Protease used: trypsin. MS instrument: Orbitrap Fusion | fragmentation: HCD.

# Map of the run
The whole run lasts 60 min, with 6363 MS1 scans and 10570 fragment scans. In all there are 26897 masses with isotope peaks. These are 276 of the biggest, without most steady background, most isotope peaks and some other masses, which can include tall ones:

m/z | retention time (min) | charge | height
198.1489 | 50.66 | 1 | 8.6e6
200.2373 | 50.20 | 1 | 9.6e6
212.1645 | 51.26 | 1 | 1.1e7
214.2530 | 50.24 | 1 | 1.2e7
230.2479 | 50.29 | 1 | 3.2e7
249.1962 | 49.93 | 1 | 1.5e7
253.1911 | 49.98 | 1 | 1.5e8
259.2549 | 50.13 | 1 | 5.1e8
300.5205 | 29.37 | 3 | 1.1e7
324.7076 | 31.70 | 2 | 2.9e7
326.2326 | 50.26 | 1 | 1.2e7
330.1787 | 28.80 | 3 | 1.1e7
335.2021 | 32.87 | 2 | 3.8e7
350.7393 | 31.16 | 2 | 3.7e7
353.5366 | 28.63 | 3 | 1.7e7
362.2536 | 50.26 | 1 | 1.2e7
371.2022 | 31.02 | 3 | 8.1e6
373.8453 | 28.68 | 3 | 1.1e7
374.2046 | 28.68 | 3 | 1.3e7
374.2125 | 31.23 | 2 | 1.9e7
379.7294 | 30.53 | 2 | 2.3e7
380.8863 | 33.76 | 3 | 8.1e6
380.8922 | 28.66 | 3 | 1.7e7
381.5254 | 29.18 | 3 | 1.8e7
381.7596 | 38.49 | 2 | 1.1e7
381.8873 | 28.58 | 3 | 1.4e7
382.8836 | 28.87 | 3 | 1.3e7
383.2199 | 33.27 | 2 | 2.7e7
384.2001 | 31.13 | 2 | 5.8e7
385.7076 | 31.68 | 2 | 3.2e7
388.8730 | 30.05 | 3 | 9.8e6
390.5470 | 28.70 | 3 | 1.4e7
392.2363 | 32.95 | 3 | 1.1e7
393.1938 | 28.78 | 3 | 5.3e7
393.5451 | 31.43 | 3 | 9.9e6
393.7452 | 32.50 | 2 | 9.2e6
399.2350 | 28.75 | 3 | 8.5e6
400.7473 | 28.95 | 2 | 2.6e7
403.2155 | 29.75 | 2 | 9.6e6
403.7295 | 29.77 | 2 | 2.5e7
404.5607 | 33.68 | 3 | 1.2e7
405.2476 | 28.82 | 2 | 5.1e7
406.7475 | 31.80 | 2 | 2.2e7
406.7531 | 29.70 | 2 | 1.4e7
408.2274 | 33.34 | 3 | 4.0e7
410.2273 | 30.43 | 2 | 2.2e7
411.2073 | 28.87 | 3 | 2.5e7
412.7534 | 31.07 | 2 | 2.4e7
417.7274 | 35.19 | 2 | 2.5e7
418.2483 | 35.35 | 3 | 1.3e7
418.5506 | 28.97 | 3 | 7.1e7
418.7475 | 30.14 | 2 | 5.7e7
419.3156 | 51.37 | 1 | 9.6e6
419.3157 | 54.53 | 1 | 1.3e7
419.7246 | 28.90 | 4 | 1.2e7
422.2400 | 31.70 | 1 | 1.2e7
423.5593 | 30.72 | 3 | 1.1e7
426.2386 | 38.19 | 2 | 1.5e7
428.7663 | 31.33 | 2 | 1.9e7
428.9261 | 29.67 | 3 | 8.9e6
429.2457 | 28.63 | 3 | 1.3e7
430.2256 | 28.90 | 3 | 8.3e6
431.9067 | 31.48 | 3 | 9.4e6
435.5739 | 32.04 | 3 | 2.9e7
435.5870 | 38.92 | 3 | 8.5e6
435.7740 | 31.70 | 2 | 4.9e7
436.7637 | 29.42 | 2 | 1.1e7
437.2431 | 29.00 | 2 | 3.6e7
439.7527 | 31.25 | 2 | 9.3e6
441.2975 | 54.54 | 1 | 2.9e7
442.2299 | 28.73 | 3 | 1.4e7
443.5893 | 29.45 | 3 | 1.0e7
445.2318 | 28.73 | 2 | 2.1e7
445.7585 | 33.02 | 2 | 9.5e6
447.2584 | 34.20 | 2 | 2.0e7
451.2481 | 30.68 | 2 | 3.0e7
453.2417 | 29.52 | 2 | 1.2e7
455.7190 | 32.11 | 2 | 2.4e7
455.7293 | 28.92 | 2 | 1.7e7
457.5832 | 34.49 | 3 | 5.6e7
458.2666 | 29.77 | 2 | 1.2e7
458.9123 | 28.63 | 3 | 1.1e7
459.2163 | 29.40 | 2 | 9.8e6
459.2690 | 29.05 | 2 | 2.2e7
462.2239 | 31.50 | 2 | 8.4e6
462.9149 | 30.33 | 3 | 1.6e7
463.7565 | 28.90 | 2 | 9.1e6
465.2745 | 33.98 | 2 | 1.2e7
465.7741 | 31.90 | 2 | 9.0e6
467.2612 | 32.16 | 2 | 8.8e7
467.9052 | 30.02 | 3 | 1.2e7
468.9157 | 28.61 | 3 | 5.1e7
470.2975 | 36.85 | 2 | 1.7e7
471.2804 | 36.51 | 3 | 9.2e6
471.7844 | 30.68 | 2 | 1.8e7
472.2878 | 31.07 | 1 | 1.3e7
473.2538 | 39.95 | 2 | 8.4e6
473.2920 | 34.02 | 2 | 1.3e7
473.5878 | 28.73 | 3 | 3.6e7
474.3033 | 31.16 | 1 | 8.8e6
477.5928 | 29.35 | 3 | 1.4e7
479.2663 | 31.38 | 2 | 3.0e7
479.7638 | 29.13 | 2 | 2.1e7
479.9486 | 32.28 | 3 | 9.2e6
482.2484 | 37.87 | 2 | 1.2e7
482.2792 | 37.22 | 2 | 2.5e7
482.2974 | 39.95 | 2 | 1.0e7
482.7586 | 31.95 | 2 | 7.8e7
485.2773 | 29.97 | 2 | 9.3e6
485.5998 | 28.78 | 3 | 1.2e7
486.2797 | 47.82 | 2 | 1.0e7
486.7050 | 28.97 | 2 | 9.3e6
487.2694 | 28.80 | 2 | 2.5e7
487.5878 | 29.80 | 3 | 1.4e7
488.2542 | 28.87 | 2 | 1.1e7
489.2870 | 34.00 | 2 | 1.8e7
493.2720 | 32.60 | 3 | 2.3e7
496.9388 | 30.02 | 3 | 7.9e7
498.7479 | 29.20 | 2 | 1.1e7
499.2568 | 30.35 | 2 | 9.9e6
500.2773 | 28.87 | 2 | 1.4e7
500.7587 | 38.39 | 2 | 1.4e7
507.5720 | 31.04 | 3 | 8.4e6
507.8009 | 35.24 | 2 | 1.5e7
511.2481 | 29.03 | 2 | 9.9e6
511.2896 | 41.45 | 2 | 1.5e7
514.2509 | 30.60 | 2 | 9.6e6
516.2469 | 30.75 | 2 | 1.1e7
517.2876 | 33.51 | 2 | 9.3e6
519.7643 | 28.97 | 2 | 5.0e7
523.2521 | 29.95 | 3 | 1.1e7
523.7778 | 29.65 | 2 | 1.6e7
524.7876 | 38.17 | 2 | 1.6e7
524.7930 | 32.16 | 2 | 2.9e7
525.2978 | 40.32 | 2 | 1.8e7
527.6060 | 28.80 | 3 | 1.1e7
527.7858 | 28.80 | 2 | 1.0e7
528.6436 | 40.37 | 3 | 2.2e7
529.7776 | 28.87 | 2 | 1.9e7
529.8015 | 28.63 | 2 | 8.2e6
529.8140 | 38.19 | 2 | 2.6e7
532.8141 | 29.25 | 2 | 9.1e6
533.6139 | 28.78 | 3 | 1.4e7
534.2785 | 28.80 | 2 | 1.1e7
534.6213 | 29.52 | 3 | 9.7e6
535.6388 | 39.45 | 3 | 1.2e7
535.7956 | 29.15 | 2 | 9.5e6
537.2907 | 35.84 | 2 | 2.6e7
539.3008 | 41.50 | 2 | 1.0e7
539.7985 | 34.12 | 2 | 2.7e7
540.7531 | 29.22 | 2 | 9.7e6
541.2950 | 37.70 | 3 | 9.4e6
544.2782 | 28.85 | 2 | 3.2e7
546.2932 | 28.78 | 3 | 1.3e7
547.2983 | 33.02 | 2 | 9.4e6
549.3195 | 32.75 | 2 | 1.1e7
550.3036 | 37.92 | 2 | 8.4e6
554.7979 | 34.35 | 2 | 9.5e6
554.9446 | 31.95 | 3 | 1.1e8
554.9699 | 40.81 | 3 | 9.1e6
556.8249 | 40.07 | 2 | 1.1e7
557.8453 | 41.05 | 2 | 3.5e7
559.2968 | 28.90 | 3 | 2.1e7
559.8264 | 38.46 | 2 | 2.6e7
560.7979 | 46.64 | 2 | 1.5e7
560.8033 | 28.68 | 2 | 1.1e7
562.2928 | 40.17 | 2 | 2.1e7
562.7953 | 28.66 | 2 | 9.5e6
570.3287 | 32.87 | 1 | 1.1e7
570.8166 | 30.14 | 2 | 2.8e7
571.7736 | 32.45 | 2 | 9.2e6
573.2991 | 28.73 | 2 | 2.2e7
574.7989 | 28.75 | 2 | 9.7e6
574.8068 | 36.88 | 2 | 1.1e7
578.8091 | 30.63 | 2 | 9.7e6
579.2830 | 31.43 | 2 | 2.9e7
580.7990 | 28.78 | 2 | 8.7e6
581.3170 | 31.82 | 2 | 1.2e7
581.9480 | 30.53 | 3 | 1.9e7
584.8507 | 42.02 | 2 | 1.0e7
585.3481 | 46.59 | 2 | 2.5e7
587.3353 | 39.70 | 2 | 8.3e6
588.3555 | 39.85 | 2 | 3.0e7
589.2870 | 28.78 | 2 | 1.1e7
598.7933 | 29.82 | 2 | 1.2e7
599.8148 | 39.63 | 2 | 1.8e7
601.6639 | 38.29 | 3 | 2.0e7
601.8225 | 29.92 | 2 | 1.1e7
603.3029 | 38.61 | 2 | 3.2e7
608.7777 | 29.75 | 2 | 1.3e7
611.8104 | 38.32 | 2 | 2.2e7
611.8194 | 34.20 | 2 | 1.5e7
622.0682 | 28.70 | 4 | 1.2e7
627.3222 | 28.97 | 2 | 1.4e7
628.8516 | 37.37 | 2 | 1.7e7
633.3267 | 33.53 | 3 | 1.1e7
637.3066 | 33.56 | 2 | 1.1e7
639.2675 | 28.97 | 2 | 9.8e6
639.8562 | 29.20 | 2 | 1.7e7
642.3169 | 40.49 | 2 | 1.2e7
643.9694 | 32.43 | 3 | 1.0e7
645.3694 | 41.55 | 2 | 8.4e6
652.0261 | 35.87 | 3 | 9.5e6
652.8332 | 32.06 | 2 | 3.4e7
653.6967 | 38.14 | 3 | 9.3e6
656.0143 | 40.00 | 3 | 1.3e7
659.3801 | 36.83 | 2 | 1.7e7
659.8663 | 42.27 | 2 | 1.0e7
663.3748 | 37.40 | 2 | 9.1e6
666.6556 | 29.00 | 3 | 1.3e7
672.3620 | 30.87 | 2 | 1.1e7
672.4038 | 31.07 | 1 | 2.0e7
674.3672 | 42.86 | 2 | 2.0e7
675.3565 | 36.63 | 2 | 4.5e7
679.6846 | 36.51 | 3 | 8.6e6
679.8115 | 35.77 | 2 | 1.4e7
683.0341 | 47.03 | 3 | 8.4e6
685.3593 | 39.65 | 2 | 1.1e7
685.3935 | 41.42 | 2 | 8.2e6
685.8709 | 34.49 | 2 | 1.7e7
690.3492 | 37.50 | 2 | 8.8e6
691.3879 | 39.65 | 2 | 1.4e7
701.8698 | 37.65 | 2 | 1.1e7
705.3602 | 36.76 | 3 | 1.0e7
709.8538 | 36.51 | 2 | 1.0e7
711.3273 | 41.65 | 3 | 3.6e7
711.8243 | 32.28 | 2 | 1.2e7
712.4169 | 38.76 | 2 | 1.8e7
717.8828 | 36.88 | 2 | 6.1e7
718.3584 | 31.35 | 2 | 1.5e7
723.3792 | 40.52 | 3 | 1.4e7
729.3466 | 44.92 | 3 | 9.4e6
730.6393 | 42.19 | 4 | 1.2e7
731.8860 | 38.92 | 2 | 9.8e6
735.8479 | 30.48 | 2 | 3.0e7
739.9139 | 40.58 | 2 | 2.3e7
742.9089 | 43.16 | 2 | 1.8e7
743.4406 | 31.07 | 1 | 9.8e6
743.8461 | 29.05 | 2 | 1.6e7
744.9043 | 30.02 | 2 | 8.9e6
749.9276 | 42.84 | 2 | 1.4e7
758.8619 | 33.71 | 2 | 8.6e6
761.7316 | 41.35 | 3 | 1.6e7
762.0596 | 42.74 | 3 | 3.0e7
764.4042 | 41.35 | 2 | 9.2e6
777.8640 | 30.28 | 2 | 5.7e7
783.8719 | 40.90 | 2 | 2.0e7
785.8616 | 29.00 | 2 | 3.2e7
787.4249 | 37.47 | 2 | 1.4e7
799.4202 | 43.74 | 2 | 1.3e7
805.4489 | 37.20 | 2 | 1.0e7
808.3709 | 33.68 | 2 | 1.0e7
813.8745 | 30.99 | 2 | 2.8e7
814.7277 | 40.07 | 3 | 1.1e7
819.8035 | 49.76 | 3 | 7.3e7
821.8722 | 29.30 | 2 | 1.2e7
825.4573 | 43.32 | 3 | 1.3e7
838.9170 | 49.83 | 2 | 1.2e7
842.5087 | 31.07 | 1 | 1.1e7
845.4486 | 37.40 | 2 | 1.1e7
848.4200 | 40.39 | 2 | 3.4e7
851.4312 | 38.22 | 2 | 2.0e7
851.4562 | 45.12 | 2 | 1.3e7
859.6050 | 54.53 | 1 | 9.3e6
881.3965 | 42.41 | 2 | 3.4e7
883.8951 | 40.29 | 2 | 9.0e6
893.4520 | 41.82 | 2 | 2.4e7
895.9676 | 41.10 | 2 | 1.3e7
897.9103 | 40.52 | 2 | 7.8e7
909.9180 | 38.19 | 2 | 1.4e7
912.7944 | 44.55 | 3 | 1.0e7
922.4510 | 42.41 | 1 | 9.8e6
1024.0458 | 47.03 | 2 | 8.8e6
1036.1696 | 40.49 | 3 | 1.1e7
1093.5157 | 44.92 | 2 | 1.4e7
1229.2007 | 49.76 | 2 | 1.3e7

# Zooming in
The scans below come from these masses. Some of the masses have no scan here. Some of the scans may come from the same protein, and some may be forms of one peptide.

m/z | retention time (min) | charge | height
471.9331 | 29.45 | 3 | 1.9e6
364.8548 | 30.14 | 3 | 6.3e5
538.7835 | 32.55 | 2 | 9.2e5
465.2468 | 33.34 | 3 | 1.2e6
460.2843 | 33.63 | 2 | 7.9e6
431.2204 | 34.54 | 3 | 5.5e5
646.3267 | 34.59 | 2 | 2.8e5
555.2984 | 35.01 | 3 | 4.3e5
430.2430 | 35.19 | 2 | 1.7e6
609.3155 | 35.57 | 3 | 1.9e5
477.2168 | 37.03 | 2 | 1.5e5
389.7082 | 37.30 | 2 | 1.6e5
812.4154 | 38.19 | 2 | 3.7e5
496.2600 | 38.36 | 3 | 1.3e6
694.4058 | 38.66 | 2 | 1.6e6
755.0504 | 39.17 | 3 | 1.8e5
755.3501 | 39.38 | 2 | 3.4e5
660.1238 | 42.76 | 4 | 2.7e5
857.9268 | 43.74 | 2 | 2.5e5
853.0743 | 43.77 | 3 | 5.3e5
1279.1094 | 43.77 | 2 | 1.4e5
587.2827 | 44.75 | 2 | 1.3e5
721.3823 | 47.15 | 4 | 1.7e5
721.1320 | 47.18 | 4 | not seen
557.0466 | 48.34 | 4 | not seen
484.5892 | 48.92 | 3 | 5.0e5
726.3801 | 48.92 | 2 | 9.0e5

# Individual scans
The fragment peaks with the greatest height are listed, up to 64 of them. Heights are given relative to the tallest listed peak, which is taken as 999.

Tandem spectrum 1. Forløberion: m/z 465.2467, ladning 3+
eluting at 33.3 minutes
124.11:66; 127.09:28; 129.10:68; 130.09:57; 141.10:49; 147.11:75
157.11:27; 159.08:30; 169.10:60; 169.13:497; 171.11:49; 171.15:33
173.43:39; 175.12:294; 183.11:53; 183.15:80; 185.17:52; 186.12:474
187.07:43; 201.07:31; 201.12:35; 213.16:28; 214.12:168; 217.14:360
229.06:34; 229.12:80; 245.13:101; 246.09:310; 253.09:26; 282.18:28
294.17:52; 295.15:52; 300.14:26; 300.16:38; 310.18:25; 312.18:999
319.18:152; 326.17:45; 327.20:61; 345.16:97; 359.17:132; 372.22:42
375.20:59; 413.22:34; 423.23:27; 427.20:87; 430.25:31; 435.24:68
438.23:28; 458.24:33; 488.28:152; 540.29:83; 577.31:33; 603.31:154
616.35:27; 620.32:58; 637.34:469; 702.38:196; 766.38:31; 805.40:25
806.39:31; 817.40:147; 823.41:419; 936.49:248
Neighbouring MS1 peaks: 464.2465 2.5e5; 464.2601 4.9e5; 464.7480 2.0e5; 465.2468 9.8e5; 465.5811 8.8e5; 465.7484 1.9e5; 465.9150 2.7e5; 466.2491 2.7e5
Identified fragments:
y(1) 175.12
y(2) 312.18
y(3) 427.20
y(4) 540.29
y(5) 637.34
y(5)^2 319.18
y(6) 766.38
y(7) 823.41
y(8) 936.49
b(2) 245.13
b(3) 359.17
b(4) 458.24
y(1)-H2O 157.11
y(2)-H2O 294.17
y(2)-NH3 295.15
y(5)-NH3 620.32
y(7)-H2O 805.40
y(7)-NH3 806.39
a(2) 217.14
a(4) 430.25
internal GE-CO 159.08
internal IG 171.11
internal VI-CO 185.17
internal NV-CO 186.12
internal GE 187.07
internal ID-CO 201.12
internal VI 213.16
internal NV 214.12
internal ID 229.12
internal MN 246.09
internal DH 253.09
internal IGE 300.16
internal PID 326.17
internal NVI 327.20
internal MNV 345.16
Likeliest peptide: IMNVIGEPIDHR (99%)

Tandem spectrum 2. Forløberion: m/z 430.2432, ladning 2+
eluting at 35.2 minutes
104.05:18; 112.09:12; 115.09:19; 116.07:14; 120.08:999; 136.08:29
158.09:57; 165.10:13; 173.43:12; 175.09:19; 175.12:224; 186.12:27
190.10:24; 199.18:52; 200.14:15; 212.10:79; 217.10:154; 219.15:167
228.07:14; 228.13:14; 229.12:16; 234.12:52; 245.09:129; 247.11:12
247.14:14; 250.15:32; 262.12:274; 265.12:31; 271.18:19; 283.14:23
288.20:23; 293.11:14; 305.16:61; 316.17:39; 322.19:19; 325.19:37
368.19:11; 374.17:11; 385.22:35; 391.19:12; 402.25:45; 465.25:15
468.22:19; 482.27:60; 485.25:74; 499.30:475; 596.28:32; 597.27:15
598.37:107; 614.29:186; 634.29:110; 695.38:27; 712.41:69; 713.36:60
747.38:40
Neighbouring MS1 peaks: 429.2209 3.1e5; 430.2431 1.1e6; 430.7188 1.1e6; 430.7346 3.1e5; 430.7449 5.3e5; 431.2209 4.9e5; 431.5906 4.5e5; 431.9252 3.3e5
Identified fragments:
y(1) 175.12
y(2) 288.20
y(3) 402.25
y(4) 499.30
y(4)^2 250.15
y(5) 598.37
y(6) 712.41
b(2) 262.12
y(1)-NH3 158.09
y(2)-NH3 271.18
y(3)-NH3 385.22
y(4)-NH3 482.27
y(6)-NH3 695.38
b(2)-NH3 245.09
a(2) 234.12
internal NL-CO 200.14
internal PN 212.10
internal NL 228.13
internal PNL 325.19
imm(R-NH3) 112.09
imm(F) 120.08
Likeliest peptide: FNVPNLR (98%)

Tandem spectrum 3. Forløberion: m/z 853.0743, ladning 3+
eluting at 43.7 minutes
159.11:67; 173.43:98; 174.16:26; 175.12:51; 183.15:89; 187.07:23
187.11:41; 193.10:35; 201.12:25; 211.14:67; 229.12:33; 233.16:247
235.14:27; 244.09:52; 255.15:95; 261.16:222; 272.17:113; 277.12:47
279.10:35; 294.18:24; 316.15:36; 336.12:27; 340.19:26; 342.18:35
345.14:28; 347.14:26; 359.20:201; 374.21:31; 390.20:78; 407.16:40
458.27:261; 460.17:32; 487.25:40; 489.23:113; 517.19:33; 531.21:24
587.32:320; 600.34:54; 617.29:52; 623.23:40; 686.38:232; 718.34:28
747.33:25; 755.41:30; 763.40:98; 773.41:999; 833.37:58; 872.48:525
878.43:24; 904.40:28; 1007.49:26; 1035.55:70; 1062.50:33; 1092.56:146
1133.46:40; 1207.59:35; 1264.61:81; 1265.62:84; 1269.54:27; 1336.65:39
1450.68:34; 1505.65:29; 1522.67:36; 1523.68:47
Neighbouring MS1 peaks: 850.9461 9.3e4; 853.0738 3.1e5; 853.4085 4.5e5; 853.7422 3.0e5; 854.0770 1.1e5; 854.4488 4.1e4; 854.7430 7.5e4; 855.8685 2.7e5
Identified fragments:
y(1) 175.12
y(2) 272.17
y(3) 359.20
y(4) 458.27
y(5) 587.32
y(6) 686.38
y(7) 773.41
y(8) 872.48
y(9) 1035.55
y(10) 1092.56
y(11) 1207.59
y(14) 1450.68
b(2) 261.16
b(3) 390.20
b(4) 487.25
b(5) 600.34
b(6) 763.40
b(7) 878.43
b(14) 1522.67
y(2)-NH3 255.15
y(3)-NH3 342.18
y(7)-H2O 755.41
b(14)-NH3 1505.65
a(2) 233.16
internal VS-CO 159.11
internal PI-CO 183.15
internal AD 187.07
internal VS 187.11
internal VE-CO 201.12
internal PI 211.14
internal VE 229.12
internal DQ 244.09
internal FE 277.12
internal YD 279.10
internal SVE 316.15
internal DGY 336.12
internal EPI 340.19
internal DQT 345.14
internal PIY 374.21
internal YDQ 407.16
internal DQTD 460.17
internal PIYD 489.23
internal PIYDQ 617.29
internal PIYDQT 718.34
b(14) iso1 1523.68
Likeliest peptide: LFEPIYDQTDGADGYVSVEVSPR (99%)

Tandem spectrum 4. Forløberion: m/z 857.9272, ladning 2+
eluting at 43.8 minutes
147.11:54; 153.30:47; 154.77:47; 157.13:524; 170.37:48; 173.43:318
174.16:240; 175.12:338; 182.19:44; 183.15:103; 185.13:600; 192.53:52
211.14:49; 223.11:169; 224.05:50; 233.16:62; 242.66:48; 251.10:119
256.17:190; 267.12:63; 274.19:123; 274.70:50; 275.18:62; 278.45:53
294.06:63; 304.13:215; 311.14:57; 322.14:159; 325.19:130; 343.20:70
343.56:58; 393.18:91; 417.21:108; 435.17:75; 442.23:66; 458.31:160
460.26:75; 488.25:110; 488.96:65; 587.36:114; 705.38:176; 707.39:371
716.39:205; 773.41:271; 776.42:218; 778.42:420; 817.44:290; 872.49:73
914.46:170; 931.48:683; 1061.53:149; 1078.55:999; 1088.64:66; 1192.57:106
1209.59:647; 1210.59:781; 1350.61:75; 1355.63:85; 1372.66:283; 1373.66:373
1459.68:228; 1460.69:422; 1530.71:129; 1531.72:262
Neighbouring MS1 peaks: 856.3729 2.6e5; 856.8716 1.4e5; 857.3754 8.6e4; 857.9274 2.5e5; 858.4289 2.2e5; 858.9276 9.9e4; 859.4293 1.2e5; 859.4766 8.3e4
Identified fragments:
y(1) 175.12
y(2) 274.19
y(4) 458.31
y(5) 587.36
y(6) 716.39
y(7) 817.44
y(8) 931.48
y(9) 1078.55
y(10) 1209.59
y(11) 1372.66
y(12) 1459.68
b(2) 185.13
b(3) 256.17
b(4) 343.20
y(8)-NH3 914.46
y(9)-NH3 1061.53
y(10)-NH3 1192.57
y(11)-NH3 1355.63
b(4)-H2O 325.19
b(5)-H2O 488.25
a(2) 157.13
internal SY-CO 223.11
internal SY 251.10
internal ASY-H2O 304.13
internal ASY 322.14
y(10) iso1 1210.59
y(11) iso1 1373.66
Likeliest peptide: ALASYMFNTEEALVR (99%)

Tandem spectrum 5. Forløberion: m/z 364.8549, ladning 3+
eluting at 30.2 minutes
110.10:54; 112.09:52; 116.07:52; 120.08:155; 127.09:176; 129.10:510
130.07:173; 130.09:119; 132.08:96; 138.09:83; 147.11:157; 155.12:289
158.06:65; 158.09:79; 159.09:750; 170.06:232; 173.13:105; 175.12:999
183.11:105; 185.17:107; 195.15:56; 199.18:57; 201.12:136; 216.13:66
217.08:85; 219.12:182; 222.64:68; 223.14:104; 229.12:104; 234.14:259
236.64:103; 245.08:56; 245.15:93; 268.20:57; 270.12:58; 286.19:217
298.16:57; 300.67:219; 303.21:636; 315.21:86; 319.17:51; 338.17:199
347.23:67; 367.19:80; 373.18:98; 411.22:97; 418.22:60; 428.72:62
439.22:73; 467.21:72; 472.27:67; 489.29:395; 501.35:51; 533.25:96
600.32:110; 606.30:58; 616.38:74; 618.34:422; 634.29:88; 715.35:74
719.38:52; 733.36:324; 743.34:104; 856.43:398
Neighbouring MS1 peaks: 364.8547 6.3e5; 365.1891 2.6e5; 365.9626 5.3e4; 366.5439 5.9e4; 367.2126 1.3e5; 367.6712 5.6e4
Identified fragments:
y(1) 175.12
y(2) 303.21
y(3) 489.29
y(3)^2 245.15
y(4) 618.34
y(5) 733.36
y(5)^2 367.19
y(1)-NH3 158.09
y(2)-NH3 286.19
y(3)-NH3 472.27
y(3)-NH3^2 236.64
y(4)-H2O 600.32
y(4)-H2O^2 300.67
y(5)-H2O 715.35
b(2)-CH4SO 183.11
b(4)-CH4SO 411.22
a(2) 219.12
internal LD-CO 201.12
internal DE-CO 217.08
internal LD 229.12
internal DE 245.08
imm(R-NH3) 112.09
imm(W) 159.09
Likeliest peptide: M[Oxidation]VLDEWKR (99%)

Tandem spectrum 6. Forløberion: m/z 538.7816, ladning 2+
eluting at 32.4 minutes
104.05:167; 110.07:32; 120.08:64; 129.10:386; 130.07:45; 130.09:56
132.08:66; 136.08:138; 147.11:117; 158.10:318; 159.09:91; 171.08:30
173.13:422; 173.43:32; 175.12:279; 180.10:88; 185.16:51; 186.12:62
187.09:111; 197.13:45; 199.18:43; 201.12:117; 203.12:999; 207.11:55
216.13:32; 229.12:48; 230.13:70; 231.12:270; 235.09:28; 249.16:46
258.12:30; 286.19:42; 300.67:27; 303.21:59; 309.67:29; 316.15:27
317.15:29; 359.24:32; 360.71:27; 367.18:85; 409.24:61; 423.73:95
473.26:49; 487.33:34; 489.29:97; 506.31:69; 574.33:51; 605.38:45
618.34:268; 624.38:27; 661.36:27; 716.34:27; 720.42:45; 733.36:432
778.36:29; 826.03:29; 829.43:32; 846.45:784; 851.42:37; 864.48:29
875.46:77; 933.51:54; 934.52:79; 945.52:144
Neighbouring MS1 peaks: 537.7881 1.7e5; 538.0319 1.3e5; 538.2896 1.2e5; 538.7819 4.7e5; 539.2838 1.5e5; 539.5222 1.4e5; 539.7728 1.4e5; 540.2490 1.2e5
Relative to scan 5, this peptide measures about 15.99 Da lighter. Shared peaks include that scan's y(1), y(2), y(3), y(4), y(5) and y(5)^2.
Identified fragments:
y(1) 175.12
y(2) 303.21
y(3) 489.29
y(4) 618.34
y(4)^2 309.67
y(5) 733.36
y(5)^2 367.18
y(6) 846.45
y(6)^2 423.73
y(7) 945.52
y(7)^2 473.26
b(2) 231.12
y(2)-NH3 286.19
y(4)-H2O^2 300.67
y(5)-NH3 716.34
y(6)-NH3 829.43
a(2) 203.12
internal LD-CO 201.12
internal LD 229.12
imm(M) 104.05
imm(W) 159.09
Likeliest peptide: MVLDEWKR (99%)

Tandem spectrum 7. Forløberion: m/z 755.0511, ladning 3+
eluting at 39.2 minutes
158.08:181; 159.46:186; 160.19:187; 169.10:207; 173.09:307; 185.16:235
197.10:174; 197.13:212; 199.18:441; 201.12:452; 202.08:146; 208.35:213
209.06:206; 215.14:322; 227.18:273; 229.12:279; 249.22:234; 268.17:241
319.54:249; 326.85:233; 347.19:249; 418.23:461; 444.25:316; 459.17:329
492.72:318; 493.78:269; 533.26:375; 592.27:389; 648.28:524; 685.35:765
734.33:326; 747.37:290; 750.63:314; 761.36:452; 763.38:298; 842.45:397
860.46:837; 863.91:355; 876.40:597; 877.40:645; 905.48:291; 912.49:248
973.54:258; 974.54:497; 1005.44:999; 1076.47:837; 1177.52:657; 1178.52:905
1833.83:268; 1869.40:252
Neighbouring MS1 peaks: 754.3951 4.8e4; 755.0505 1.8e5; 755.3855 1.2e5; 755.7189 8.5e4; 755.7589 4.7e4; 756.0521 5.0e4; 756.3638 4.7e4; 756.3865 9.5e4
Identified fragments:
y(3) 347.19
y(4) 418.23
y(5) 533.26
y(6) 648.28
y(7) 761.36
y(8) 876.40
y(9) 1005.44
y(10) 1076.47
y(11) 1177.52
b(2) 227.18
b(8) 860.46
b(9) 973.54
b(8)-H2O 842.45
a(2) 199.18
internal DLDD 459.17
y(8) iso1 877.40
y(11) iso1 1178.52
Likeliest peptide: ILKESGMTIITAEDLDDAAEK (99%)

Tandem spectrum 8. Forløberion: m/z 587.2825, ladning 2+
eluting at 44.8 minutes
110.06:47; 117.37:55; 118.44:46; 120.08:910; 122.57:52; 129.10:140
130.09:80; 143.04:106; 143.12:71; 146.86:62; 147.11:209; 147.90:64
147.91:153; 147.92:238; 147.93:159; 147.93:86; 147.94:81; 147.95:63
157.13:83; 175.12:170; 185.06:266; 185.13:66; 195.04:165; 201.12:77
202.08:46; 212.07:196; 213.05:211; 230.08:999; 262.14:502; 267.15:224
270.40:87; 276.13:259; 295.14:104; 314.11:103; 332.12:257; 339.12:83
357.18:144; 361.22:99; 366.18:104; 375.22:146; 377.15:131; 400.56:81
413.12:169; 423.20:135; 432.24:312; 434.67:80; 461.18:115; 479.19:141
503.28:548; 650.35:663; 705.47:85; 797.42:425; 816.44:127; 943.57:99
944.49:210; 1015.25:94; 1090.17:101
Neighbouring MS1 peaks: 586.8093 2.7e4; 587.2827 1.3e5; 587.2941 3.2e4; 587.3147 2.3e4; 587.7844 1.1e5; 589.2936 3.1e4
Identified fragments:
y(1) 147.11
y(2) 262.14
y(3) 375.22
y(4) 432.24
y(5) 503.28
y(6) 650.35
y(7) 797.42
y(8) 944.49
b(2) 230.08
b(3) 377.15
y(1)-H2O 129.10
y(1)-NH3 130.09
b(2)-H2O 212.07
b(2)-NH3 213.05
internal FF-CO 267.15
internal FAG 276.13
internal FF 295.14
internal AGID 357.18
internal FFA 366.18
internal FFAG 423.20
imm(F) 120.08
Likeliest peptide: DNFFFAGIDK (99%)

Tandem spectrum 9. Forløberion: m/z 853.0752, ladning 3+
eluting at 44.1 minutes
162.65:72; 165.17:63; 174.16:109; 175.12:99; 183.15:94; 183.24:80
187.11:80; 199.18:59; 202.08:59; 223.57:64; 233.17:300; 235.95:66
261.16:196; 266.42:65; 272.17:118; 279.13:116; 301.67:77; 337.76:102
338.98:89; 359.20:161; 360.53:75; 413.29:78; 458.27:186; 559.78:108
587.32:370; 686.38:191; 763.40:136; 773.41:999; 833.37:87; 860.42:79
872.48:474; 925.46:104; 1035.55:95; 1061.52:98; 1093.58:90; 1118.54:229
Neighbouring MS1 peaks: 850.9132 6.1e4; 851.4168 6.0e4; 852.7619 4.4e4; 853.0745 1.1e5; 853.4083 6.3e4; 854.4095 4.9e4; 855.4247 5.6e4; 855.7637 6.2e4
The same precursor as scan 3 and at about the same time. Shared peaks include that scan's y(2), y(3), y(4), y(5), y(6), y(7), y(8) and y(9).
Identified fragments:
y(1) 175.12
y(2) 272.17
y(3) 359.20
y(4) 458.27
y(5) 587.32
y(6) 686.38
y(7) 773.41
y(8) 872.48
y(9) 1035.55
b(2) 261.16
b(6) 763.40
b(7)-H2O 860.42
a(2) 233.17
internal VS 187.11
Likeliest peptide: LFEPIYDQTDGADGYVSVEVSPR (99%)

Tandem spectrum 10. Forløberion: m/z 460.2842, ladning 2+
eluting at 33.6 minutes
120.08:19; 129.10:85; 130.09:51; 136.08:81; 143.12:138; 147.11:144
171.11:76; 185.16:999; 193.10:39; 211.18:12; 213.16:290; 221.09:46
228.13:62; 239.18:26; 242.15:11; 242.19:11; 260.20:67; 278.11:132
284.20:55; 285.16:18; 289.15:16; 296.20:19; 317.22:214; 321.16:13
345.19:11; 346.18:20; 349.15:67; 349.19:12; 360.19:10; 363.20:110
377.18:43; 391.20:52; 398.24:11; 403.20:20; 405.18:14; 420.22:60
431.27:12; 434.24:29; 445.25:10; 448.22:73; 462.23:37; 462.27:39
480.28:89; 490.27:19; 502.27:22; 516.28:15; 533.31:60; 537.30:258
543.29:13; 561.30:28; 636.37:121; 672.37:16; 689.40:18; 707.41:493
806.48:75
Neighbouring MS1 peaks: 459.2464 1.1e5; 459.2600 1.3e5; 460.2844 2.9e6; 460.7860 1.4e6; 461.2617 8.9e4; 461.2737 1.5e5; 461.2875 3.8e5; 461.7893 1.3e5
Identified fragments:
y(1) 147.11
y(2) 260.20
y(3) 317.22
y(6) 636.37
y(7) 707.41
b(2) 213.16
b(3) 284.20
y(1)-H2O 129.10
y(1)-NH3 130.09
y(2)-H2O 242.19
y(7)-H2O 689.40
a(2) 185.16
internal GL-CO 143.12
internal GL 171.11
internal AGL 242.15
internal TFAG 377.18
internal ATFA 391.20
imm(F) 120.08
Likeliest peptide: VLATFAGLK (75%)

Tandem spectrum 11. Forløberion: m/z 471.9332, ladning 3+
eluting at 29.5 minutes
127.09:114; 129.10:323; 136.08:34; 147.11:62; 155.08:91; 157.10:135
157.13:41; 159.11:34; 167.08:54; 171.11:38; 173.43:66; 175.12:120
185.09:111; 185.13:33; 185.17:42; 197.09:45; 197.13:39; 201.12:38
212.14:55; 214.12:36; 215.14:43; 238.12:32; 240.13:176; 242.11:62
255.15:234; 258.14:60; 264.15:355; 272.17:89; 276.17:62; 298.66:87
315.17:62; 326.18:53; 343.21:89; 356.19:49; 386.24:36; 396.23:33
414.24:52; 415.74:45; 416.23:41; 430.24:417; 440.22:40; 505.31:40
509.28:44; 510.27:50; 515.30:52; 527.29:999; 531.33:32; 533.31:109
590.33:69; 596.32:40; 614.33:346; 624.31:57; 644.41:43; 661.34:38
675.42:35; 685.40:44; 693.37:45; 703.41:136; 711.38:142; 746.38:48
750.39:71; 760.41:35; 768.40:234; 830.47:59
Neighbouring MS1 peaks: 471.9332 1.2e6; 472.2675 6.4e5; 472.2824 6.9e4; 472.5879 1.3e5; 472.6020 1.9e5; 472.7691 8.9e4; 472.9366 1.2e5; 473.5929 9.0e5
Identified fragments:
y(1) 175.12
y(2) 272.17
y(3) 343.21
y(4) 430.24
y(5) 527.29
y(5)^2 264.15
y(6) 614.33
y(7) 711.38
y(7)^2 356.19
y(8) 768.40
b(2) 276.17
b(5) 533.31
b(7) 703.41
y(2)-NH3 255.15
y(3)-NH3 326.18
y(5)-H2O 509.28
y(5)-NH3 510.27
y(6)-H2O 596.32
y(6)-H2O^2 298.66
y(7)-H2O 693.37
y(8)-H2O 750.39
b(4)-H2O 416.23
b(5)-H2O 515.30
b(7)-H2O 685.40
a(5) 505.31
a(7) 675.42
internal GP-CO 127.09
internal GP 155.08
internal PS-CO 157.10
internal PS-H2O 167.08
internal IG 171.11
internal PS 185.09
internal TV 201.12
internal GTV-H2O 240.13
internal GPS 242.11
internal GTV 258.14
internal KGTV 386.24
Likeliest peptide: FKGTVIGPSPSAPR (98%)

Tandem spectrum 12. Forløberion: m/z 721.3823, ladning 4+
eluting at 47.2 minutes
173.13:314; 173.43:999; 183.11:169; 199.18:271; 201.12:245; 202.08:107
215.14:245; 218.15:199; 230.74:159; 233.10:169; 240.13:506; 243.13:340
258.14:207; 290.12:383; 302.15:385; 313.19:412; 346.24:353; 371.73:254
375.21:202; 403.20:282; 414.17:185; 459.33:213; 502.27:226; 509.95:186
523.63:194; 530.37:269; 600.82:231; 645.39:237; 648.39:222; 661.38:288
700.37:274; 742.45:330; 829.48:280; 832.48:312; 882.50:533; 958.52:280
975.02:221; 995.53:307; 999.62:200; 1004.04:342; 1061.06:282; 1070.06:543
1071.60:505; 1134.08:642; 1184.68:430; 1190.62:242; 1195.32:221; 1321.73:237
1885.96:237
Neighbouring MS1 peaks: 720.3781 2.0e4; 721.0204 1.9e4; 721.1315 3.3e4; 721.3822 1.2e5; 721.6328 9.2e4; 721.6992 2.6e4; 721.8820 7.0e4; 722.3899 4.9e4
Identified fragments:
y(2) 218.15
y(3) 346.24
y(4) 459.33
y(5) 530.37
y(6) 645.39
y(7) 742.45
y(7)^2 371.73
y(8) 829.48
y(9) 958.52
y(10) 1071.60
y(11) 1184.68
y(12) 1321.73
y(12)^2 661.38
y(16)^2 882.50
y(18)^2 1004.04
y(20)^2 1134.08
y(21)^2 1190.62
b(2) 201.12
b(3) 258.14
b(5) 502.27
y(18)-NH3^2 995.53
b(2)-H2O 183.11
b(3)-H2O 240.13
a(2) 173.13
internal LE-CO 215.14
internal LE 243.13
internal TGM 290.12
internal GML 302.15
internal TGML 403.20
Likeliest peptide: VTGMLLEMDQTEVLHLLESPDALKAK via the M+1 peak (99%)

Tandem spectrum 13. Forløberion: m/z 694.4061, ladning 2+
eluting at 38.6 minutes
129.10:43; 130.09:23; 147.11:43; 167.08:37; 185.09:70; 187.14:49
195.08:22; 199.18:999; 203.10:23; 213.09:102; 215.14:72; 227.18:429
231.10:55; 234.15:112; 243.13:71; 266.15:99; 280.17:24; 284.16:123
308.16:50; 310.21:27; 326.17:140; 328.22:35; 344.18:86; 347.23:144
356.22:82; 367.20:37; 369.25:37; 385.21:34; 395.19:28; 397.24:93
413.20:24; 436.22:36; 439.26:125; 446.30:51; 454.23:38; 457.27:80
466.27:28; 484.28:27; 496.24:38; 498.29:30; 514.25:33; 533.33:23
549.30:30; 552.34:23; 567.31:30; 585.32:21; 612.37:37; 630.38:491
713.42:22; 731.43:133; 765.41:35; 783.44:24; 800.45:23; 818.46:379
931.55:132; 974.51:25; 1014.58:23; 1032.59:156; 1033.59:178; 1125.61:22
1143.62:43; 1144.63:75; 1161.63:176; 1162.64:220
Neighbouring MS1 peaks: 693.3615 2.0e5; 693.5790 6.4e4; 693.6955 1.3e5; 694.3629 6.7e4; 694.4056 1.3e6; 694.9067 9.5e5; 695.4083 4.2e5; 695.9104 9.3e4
Identified fragments:
y(1) 147.11
y(2) 234.15
y(3) 347.23
y(4) 446.30
y(5) 533.33
y(6) 630.38
y(7) 731.43
y(8) 818.46
y(9) 931.55
y(10) 1032.59
y(11) 1161.63
b(2) 227.18
b(3) 356.22
b(4) 457.27
y(1)-H2O 129.10
y(1)-NH3 130.09
y(6)-H2O 612.37
y(7)-H2O 713.42
y(8)-H2O 800.45
y(10)-H2O 1014.58
y(11)-H2O 1143.62
b(4)-H2O 439.26
b(5)-H2O 552.34
a(2) 199.18
a(3) 328.22
internal PS-H2O 167.08
internal PS 185.09
internal TL-CO 187.14
internal ET-CO 203.10
internal ET-H2O 213.09
internal TL 215.14
internal ET 231.10
internal IE 243.13
internal PSV-H2O 266.15
internal PSV 284.16
internal IET-H2O 326.17
internal IET 344.18
internal TPSV 385.21
internal PSVL 397.24
internal PSVLS 484.28
y(10) iso1 1033.59
y(11) iso1 1162.64
Likeliest peptide: LIETLSTPSVLSK (99%)

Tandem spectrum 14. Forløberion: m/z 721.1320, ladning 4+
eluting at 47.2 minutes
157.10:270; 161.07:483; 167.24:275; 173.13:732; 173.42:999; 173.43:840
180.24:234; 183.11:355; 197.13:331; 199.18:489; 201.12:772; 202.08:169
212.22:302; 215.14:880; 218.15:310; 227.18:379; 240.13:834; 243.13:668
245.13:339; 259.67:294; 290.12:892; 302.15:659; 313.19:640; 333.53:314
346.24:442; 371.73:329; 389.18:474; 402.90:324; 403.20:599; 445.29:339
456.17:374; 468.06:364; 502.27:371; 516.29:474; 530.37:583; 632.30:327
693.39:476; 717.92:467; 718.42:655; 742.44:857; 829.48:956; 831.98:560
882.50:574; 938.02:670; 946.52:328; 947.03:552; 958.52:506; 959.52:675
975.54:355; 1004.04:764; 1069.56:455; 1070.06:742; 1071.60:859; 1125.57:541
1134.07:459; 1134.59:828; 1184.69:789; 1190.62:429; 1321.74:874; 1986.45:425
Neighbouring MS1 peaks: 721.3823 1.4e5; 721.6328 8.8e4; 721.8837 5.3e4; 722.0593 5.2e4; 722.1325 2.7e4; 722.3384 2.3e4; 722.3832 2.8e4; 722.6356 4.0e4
Identified fragments:
y(2) 218.15
y(3) 346.24
y(5) 530.37
y(7) 742.44
y(7)^2 371.73
y(8) 829.48
y(9) 958.52
y(10) 1071.60
y(11) 1184.69
y(12) 1321.74
y(13)^2 717.92
y(15)^2 831.98
y(16)^2 882.50
y(17)^2 946.52
y(18)^2 1004.04
y(19)^2 1069.56
y(20)^2 1134.07
y(21)^2 1190.62
b(2) 201.12
b(4) 389.18
b(5) 502.27
y(17)-NH3^2 938.02
y(20)-NH3^2 1125.57
b(2)-H2O 183.11
b(3)-H2O 240.13
a(2) 173.13
internal LL-CO 199.18
internal LE-CO 215.14
internal LL 227.18
internal LE 243.13
internal ML 245.13
internal TGM 290.12
internal GML 302.15
internal TGML 403.20
y(13)^2 iso1 718.42
y(17)^2 iso1 947.03
y(19)^2 iso1 1070.06
Likeliest peptide: VTGMLLEMDQTEVLHLLESPDALKAK (99%)

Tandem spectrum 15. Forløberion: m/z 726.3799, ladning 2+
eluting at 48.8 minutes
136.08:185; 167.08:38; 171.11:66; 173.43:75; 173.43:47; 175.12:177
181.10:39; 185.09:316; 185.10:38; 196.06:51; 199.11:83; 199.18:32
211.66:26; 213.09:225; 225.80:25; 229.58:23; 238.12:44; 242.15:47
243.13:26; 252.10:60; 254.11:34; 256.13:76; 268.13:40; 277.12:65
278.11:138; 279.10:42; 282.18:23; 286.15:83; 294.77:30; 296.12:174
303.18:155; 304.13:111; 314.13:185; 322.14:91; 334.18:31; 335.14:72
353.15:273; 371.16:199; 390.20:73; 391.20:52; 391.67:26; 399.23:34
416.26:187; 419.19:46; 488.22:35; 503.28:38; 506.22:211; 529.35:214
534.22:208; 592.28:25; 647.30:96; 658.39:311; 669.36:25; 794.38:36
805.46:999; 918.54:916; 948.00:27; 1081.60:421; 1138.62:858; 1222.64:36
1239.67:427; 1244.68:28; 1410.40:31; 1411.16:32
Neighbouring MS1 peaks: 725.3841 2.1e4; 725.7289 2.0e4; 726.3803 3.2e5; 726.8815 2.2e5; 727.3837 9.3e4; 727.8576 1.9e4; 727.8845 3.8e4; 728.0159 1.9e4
Identified fragments:
y(1) 175.12
y(2) 303.18
y(3) 416.26
y(4) 529.35
y(5) 658.39
y(6) 805.46
y(7) 918.54
y(8) 1081.60
y(9) 1138.62
y(10) 1239.67
b(2) 213.09
b(3) 314.13
b(4) 371.16
b(5) 534.22
b(6) 647.30
b(7) 794.38
y(2)-NH3 286.15
y(3)-NH3 399.23
y(10)-NH3 1222.64
b(3)-H2O 296.12
b(4)-H2O 353.15
a(2) 185.09
a(5) 506.22
internal PT-CO 171.11
internal PT-H2O 181.10
internal PT 199.11
internal PTG-H2O 238.12
internal IQ 242.15
internal EL 243.13
internal PTG 256.13
internal FE 277.12
internal TGY-H2O 304.13
internal TGY 322.14
internal GYI 334.18
internal IFE 390.20
internal PTGY 419.19
internal IFEL 503.28
imm(Y) 136.08
Likeliest peptide: DPTGYIFELIQR (99%)

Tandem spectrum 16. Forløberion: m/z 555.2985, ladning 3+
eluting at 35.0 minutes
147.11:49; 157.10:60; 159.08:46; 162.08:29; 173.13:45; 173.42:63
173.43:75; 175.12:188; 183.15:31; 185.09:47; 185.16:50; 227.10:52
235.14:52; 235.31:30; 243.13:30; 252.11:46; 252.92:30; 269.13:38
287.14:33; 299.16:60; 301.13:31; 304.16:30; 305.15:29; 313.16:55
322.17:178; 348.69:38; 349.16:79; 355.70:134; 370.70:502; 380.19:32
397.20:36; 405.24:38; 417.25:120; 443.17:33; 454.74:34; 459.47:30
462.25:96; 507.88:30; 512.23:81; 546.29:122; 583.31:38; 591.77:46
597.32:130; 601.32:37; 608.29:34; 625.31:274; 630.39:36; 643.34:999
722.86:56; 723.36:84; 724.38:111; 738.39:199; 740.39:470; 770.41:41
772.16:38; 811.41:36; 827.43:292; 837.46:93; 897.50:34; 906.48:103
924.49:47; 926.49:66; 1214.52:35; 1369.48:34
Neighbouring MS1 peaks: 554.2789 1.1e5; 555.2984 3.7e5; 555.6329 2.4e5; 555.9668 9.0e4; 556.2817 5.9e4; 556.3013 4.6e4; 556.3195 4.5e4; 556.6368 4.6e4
Identified fragments:
y(1) 175.12
y(2) 304.16
y(3) 417.25
y(4) 546.29
y(5) 643.34
y(5)^2 322.17
y(6) 740.39
y(6)^2 370.70
y(7) 827.43
y(8) 926.49
b(4) 462.25
b(5) 625.31
b(5)^2 313.16
b(6) 738.39
b(7) 837.46
b(8) 924.49
y(2)-NH3 287.14
y(6)-NH3 723.36
b(5)-NH3 608.29
b(8)-H2O 906.48
a(2) 183.15
a(5) 597.32
internal SP-CO 157.10
internal SP 185.09
internal PE 227.10
internal EI 243.13
internal NH 252.11
internal HY 301.13
internal PNH 349.16
internal PNHY 512.23
internal PNHYLV 724.38
Likeliest peptide: LPNHYLVSPPEIER (99%)

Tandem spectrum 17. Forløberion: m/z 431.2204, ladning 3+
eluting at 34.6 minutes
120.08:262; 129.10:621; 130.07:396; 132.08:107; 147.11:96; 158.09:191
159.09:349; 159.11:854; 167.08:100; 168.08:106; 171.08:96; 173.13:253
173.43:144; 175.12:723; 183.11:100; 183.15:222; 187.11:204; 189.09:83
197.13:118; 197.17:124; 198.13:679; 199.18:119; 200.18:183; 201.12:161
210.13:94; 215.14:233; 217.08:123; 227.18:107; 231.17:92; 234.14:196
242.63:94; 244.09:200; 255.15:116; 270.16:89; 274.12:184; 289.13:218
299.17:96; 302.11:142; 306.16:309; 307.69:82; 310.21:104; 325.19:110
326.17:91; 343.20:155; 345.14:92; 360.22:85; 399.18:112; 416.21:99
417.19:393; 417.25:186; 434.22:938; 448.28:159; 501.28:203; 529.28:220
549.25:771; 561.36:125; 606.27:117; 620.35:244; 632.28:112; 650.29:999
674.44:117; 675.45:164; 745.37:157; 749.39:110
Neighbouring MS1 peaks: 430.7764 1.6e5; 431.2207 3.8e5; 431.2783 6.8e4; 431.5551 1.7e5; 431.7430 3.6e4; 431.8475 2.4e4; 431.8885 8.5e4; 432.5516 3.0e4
Identified fragments:
y(1) 175.12
y(2) 306.16
y(3) 434.22
y(4) 549.25
y(5) 650.29
b(3) 343.20
b(4) 529.28
y(1)-NH3 158.09
y(2)-NH3 289.13
y(3)-H2O 416.21
y(3)-NH3 417.19
y(5)-H2O 632.28
y(6)-H2O 745.37
b(3)-H2O 325.19
b(3)-NH3 326.17
a(2) 200.18
a(4) 501.28
internal TD-CO 189.09
internal LT-H2O 197.13
internal LT 215.14
internal TD 217.08
internal DQ 244.09
internal DW-CO 274.12
internal DW 302.11
internal TDQ 345.14
imm(W) 159.09
Likeliest peptide: KVDWLTDQMR (99%)

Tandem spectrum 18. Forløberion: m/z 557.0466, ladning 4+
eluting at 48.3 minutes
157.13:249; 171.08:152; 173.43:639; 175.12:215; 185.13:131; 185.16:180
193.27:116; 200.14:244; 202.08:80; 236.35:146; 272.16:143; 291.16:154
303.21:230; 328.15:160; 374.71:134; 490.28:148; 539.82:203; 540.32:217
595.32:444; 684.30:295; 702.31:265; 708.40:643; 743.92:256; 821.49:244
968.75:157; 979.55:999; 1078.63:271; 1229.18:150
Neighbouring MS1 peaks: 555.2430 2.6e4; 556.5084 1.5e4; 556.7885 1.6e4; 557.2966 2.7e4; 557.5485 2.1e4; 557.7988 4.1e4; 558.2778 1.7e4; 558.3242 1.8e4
Identified fragments:
y(1) 175.12
y(2) 303.21
y(4) 595.32
y(5) 708.40
y(6) 821.49
y(8) 979.55
y(8)^2 490.28
y(9) 1078.63
y(9)^2 539.82
b(6) 702.31
b(6)-H2O 684.30
internal AI-CO 157.13
internal AI 185.13
internal SAI 272.16
internal PET 328.15
y(9)^2 iso1 540.32
Likeliest peptide: DMKPETFANLVSAILYEKR (90%)

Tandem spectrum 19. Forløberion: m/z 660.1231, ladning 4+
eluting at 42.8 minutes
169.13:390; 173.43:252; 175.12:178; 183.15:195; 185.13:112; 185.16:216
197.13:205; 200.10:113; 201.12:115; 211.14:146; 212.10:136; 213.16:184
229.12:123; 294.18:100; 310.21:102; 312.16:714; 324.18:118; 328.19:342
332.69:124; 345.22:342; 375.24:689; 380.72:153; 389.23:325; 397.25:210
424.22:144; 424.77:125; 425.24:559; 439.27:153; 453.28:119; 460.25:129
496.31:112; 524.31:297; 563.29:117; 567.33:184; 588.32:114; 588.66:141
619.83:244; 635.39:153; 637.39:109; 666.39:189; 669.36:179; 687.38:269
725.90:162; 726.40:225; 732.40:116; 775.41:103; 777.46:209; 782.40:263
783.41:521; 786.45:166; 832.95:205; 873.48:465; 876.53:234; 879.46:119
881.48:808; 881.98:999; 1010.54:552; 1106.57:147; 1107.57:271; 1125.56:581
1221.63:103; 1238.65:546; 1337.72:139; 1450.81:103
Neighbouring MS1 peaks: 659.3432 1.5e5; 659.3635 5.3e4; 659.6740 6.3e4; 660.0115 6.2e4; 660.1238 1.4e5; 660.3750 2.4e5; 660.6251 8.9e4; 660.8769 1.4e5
Identified fragments:
y(1) 175.12
y(3) 345.22
y(4) 460.25
y(6) 687.38
y(7) 786.45
y(8) 873.48
y(9) 1010.54
y(10) 1125.56
y(10)^2 563.29
y(11) 1238.65
y(11)^2 619.83
y(12) 1337.72
y(12)^2 669.36
y(13) 1450.81
y(13)^2 725.90
y(14)^2 783.41
y(15)^2 832.95
y(16)^2 881.48
b(2) 212.10
b(4) 453.28
b(5) 567.33
b(6)^2 332.69
b(7) 777.46
b(7)^2 389.23
b(8) 876.53
y(11)-NH3 1221.63
b(6)-NH3^2 324.18
b(7)-NH3^2 380.72
internal VP-CO 169.13
internal PL-CO 183.15
internal LV-CO 185.16
internal VP 197.13
internal DL-CO 201.12
internal PL 211.14
internal LV 213.16
internal DL 229.12
internal PLV 310.21
internal PVD 312.16
internal VDL 328.19
internal PVDL 425.24
internal PVDLV 524.31
internal PVDLVI 637.39
y(13)^2 iso1 726.40
y(16)^2 iso1 881.98
Likeliest peptide: PNKINPLVPVDLVIDHSVQVDVAR (99%)

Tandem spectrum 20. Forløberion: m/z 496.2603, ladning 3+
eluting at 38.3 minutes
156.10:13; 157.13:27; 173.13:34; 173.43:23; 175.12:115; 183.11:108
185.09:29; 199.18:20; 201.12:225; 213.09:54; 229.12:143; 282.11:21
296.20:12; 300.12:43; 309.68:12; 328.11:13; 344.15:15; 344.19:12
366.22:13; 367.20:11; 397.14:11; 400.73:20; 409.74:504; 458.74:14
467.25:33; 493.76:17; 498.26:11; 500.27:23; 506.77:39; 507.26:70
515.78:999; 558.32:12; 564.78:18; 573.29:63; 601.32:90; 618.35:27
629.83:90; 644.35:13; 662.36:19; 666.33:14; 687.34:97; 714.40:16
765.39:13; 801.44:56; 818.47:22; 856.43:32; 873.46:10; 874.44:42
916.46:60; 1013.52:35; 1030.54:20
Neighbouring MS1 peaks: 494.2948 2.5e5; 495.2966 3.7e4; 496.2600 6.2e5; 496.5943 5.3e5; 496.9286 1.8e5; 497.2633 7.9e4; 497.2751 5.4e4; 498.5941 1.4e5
Identified fragments:
y(1) 175.12
y(4) 618.35
y(4)^2 309.68
y(5)^2 366.22
y(6) 818.47
y(6)^2 409.74
y(7)^2 467.25
y(8) 1030.54
y(8)^2 515.78
y(9)^2 573.29
y(10)^2 629.83
y(11)^2 687.34
b(2) 229.12
y(3)-NH3 500.27
y(4)-NH3 601.32
y(5)-NH3 714.40
y(6)-NH3 801.44
y(6)-H2O^2 400.73
y(7)-NH3 916.46
y(7)-NH3^2 458.74
y(8)-NH3 1013.52
y(8)-H2O^2 506.77
y(8)-NH3^2 507.26
y(9)-NH3^2 564.78
a(2) 201.12
internal DP-CO 185.09
internal DP 213.09
internal PDS-H2O 282.11
internal PDS 300.12
internal DPD 328.11
internal DID 344.15
Likeliest peptide: LDIDPDSITWRR (99%)

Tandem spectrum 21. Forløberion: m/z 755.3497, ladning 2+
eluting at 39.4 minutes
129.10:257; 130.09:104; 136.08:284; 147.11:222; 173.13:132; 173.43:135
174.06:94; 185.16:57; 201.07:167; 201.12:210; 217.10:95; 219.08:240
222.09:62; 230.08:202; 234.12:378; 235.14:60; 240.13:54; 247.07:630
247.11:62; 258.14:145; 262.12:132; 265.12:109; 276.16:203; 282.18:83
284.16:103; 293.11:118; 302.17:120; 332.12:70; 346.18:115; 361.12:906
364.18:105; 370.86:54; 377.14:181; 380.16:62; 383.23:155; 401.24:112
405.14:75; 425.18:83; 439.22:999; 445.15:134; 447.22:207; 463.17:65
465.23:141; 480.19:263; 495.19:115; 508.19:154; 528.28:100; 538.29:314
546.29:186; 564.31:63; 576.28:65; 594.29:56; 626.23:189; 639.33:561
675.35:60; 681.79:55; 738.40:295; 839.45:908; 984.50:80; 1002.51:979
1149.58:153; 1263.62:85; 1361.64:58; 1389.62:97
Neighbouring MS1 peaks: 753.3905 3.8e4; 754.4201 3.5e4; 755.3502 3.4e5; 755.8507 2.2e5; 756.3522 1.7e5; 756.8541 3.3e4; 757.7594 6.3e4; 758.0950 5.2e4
Identified fragments:
y(1) 147.11
y(2) 276.16
y(3) 439.22
y(4) 538.29
y(5) 639.33
y(6) 738.40
y(7) 839.45
y(8) 1002.51
y(9) 1149.58
y(10) 1263.62
b(2) 247.07
b(3) 361.12
b(4) 508.19
y(1)-H2O 129.10
y(1)-NH3 130.09
y(2)-H2O 258.14
y(8)-H2O 984.50
a(2) 219.08
a(4) 480.19
internal TV-CO 173.13
internal TV 201.12
internal DN 230.08
internal NF-CO 234.12
internal YT-H2O 247.11
internal NF 262.12
internal YT 265.12
internal TVT-H2O 284.16
internal YE 293.11
internal TVT 302.17
internal YTV-H2O 346.18
internal YTV 364.18
internal DNF 377.14
internal TVTV 401.24
internal NFY 425.18
internal YTVT 465.23
imm(Y) 136.08
Likeliest peptide: MDNFYTVTVYEK (99%)

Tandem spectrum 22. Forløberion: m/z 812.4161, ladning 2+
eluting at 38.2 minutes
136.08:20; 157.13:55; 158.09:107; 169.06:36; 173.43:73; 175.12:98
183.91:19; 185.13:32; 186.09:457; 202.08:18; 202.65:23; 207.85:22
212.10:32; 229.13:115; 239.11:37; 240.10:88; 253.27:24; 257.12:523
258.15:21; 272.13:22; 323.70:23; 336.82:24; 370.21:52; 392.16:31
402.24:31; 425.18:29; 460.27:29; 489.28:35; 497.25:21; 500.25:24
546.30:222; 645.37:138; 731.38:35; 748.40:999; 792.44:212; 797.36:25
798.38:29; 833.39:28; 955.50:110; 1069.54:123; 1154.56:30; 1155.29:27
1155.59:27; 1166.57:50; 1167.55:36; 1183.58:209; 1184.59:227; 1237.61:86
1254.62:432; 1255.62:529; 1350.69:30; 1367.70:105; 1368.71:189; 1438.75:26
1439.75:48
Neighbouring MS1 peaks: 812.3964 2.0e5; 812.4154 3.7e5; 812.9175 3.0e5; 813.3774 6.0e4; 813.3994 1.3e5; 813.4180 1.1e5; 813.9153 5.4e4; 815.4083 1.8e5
Identified fragments:
y(1) 175.12
y(3) 402.24
y(4) 489.28
y(5) 546.30
y(6) 645.37
y(7) 792.44
y(8) 955.50
y(9) 1069.54
y(10) 1183.58
y(11) 1254.62
y(12) 1367.70
y(13) 1438.75
b(2) 186.09
b(3) 257.12
b(4) 370.21
y(2)-NH3 272.13
y(10)-NH3 1166.57
y(11)-NH3 1237.61
y(12)-NH3 1350.69
b(2)-NH3 169.06
b(3)-H2O 239.11
b(3)-NH3 240.10
a(2) 158.09
a(3) 229.13
internal AI-CO 157.13
internal AI 185.13
internal GSI 258.15
internal NNY 392.16
internal NYF 425.18
imm(Y) 136.08
y(10) iso1 1184.59
y(11) iso1 1255.62
Likeliest peptide: NAAIANNYFVGSINR (99%)

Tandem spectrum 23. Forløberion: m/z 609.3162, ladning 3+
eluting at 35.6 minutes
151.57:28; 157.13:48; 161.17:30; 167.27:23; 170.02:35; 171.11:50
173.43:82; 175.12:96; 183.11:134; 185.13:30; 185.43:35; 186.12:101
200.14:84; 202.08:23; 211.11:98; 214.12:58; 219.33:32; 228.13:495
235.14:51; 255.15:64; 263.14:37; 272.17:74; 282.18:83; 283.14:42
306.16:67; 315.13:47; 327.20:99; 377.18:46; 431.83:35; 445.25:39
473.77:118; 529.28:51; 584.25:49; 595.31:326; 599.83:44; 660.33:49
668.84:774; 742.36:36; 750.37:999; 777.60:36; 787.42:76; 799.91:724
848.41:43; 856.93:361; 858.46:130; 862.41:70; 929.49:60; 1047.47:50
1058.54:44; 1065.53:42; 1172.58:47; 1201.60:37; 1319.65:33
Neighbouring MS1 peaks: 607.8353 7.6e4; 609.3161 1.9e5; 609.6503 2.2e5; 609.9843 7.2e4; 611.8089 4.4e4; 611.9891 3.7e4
Identified fragments:
y(1) 175.12
y(2) 272.17
y(3)^2 186.12
y(9)^2 473.77
y(11)^2 595.31
y(12)^2 668.84
y(13)^2 750.37
y(14)^2 799.91
y(15)^2 856.93
b(2) 228.13
b(3) 327.20
y(2)-NH3 255.15
y(7)-NH3 787.42
y(8)-NH3 858.46
y(9)-NH3 929.49
y(10)-NH3 1058.54
y(10)-H2O^2 529.28
y(11)-NH3 1172.58
y(12)-NH3 1319.65
y(12)-NH3^2 660.33
y(15)-NH3^2 848.41
b(2)-NH3 211.11
b(7)-H2O 862.41
a(2) 200.14
internal NV 214.12
internal VY-CO 235.14
internal VY 263.14
internal NEA 315.13
internal NVY 377.18
Likeliest peptide: INVYFNEAAGGRYVPR (99%)

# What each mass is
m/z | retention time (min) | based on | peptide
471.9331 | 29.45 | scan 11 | FKGTVIGPSPSAPR
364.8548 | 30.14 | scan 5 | M[Oxidation]VLDEWKR
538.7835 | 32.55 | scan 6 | MVLDEWKR
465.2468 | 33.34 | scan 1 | IMNVIGEPIDHR
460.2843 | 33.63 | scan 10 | VLATFAGLK (uncertain)
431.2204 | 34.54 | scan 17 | KVDWLTDQMR
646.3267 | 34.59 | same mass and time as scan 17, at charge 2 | KVDWLTDQMR
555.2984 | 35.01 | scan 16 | LPNHYLVSPPEIER
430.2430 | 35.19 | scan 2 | FNVPNLR
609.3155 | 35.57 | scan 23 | INVYFNEAAGGRYVPR
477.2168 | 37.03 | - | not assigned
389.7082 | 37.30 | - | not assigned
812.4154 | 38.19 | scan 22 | NAAIANNYFVGSINR
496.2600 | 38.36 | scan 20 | LDIDPDSITWRR
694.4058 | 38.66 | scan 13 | LIETLSTPSVLSK
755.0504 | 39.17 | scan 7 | ILKESGMTIITAEDLDDAAEK
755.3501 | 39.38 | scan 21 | MDNFYTVTVYEK
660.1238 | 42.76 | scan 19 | PNKINPLVPVDLVIDHSVQVDVAR
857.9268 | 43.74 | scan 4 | ALASYMFNTEEALVR
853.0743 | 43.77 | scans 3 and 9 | LFEPIYDQTDGADGYVSVEVSPR
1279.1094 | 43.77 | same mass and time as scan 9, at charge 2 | LFEPIYDQTDGADGYVSVEVSPR
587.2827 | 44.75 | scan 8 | DNFFFAGIDK
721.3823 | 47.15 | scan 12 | VTGMLLEMDQTEVLHLLESPDALKAK via the M+1 peak
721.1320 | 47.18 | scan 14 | VTGMLLEMDQTEVLHLLESPDALKAK
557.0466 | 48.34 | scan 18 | DMKPETFANLVSAILYEKR
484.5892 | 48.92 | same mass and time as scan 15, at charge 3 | DPTGYIFELIQR
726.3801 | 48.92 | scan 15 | DPTGYIFELIQR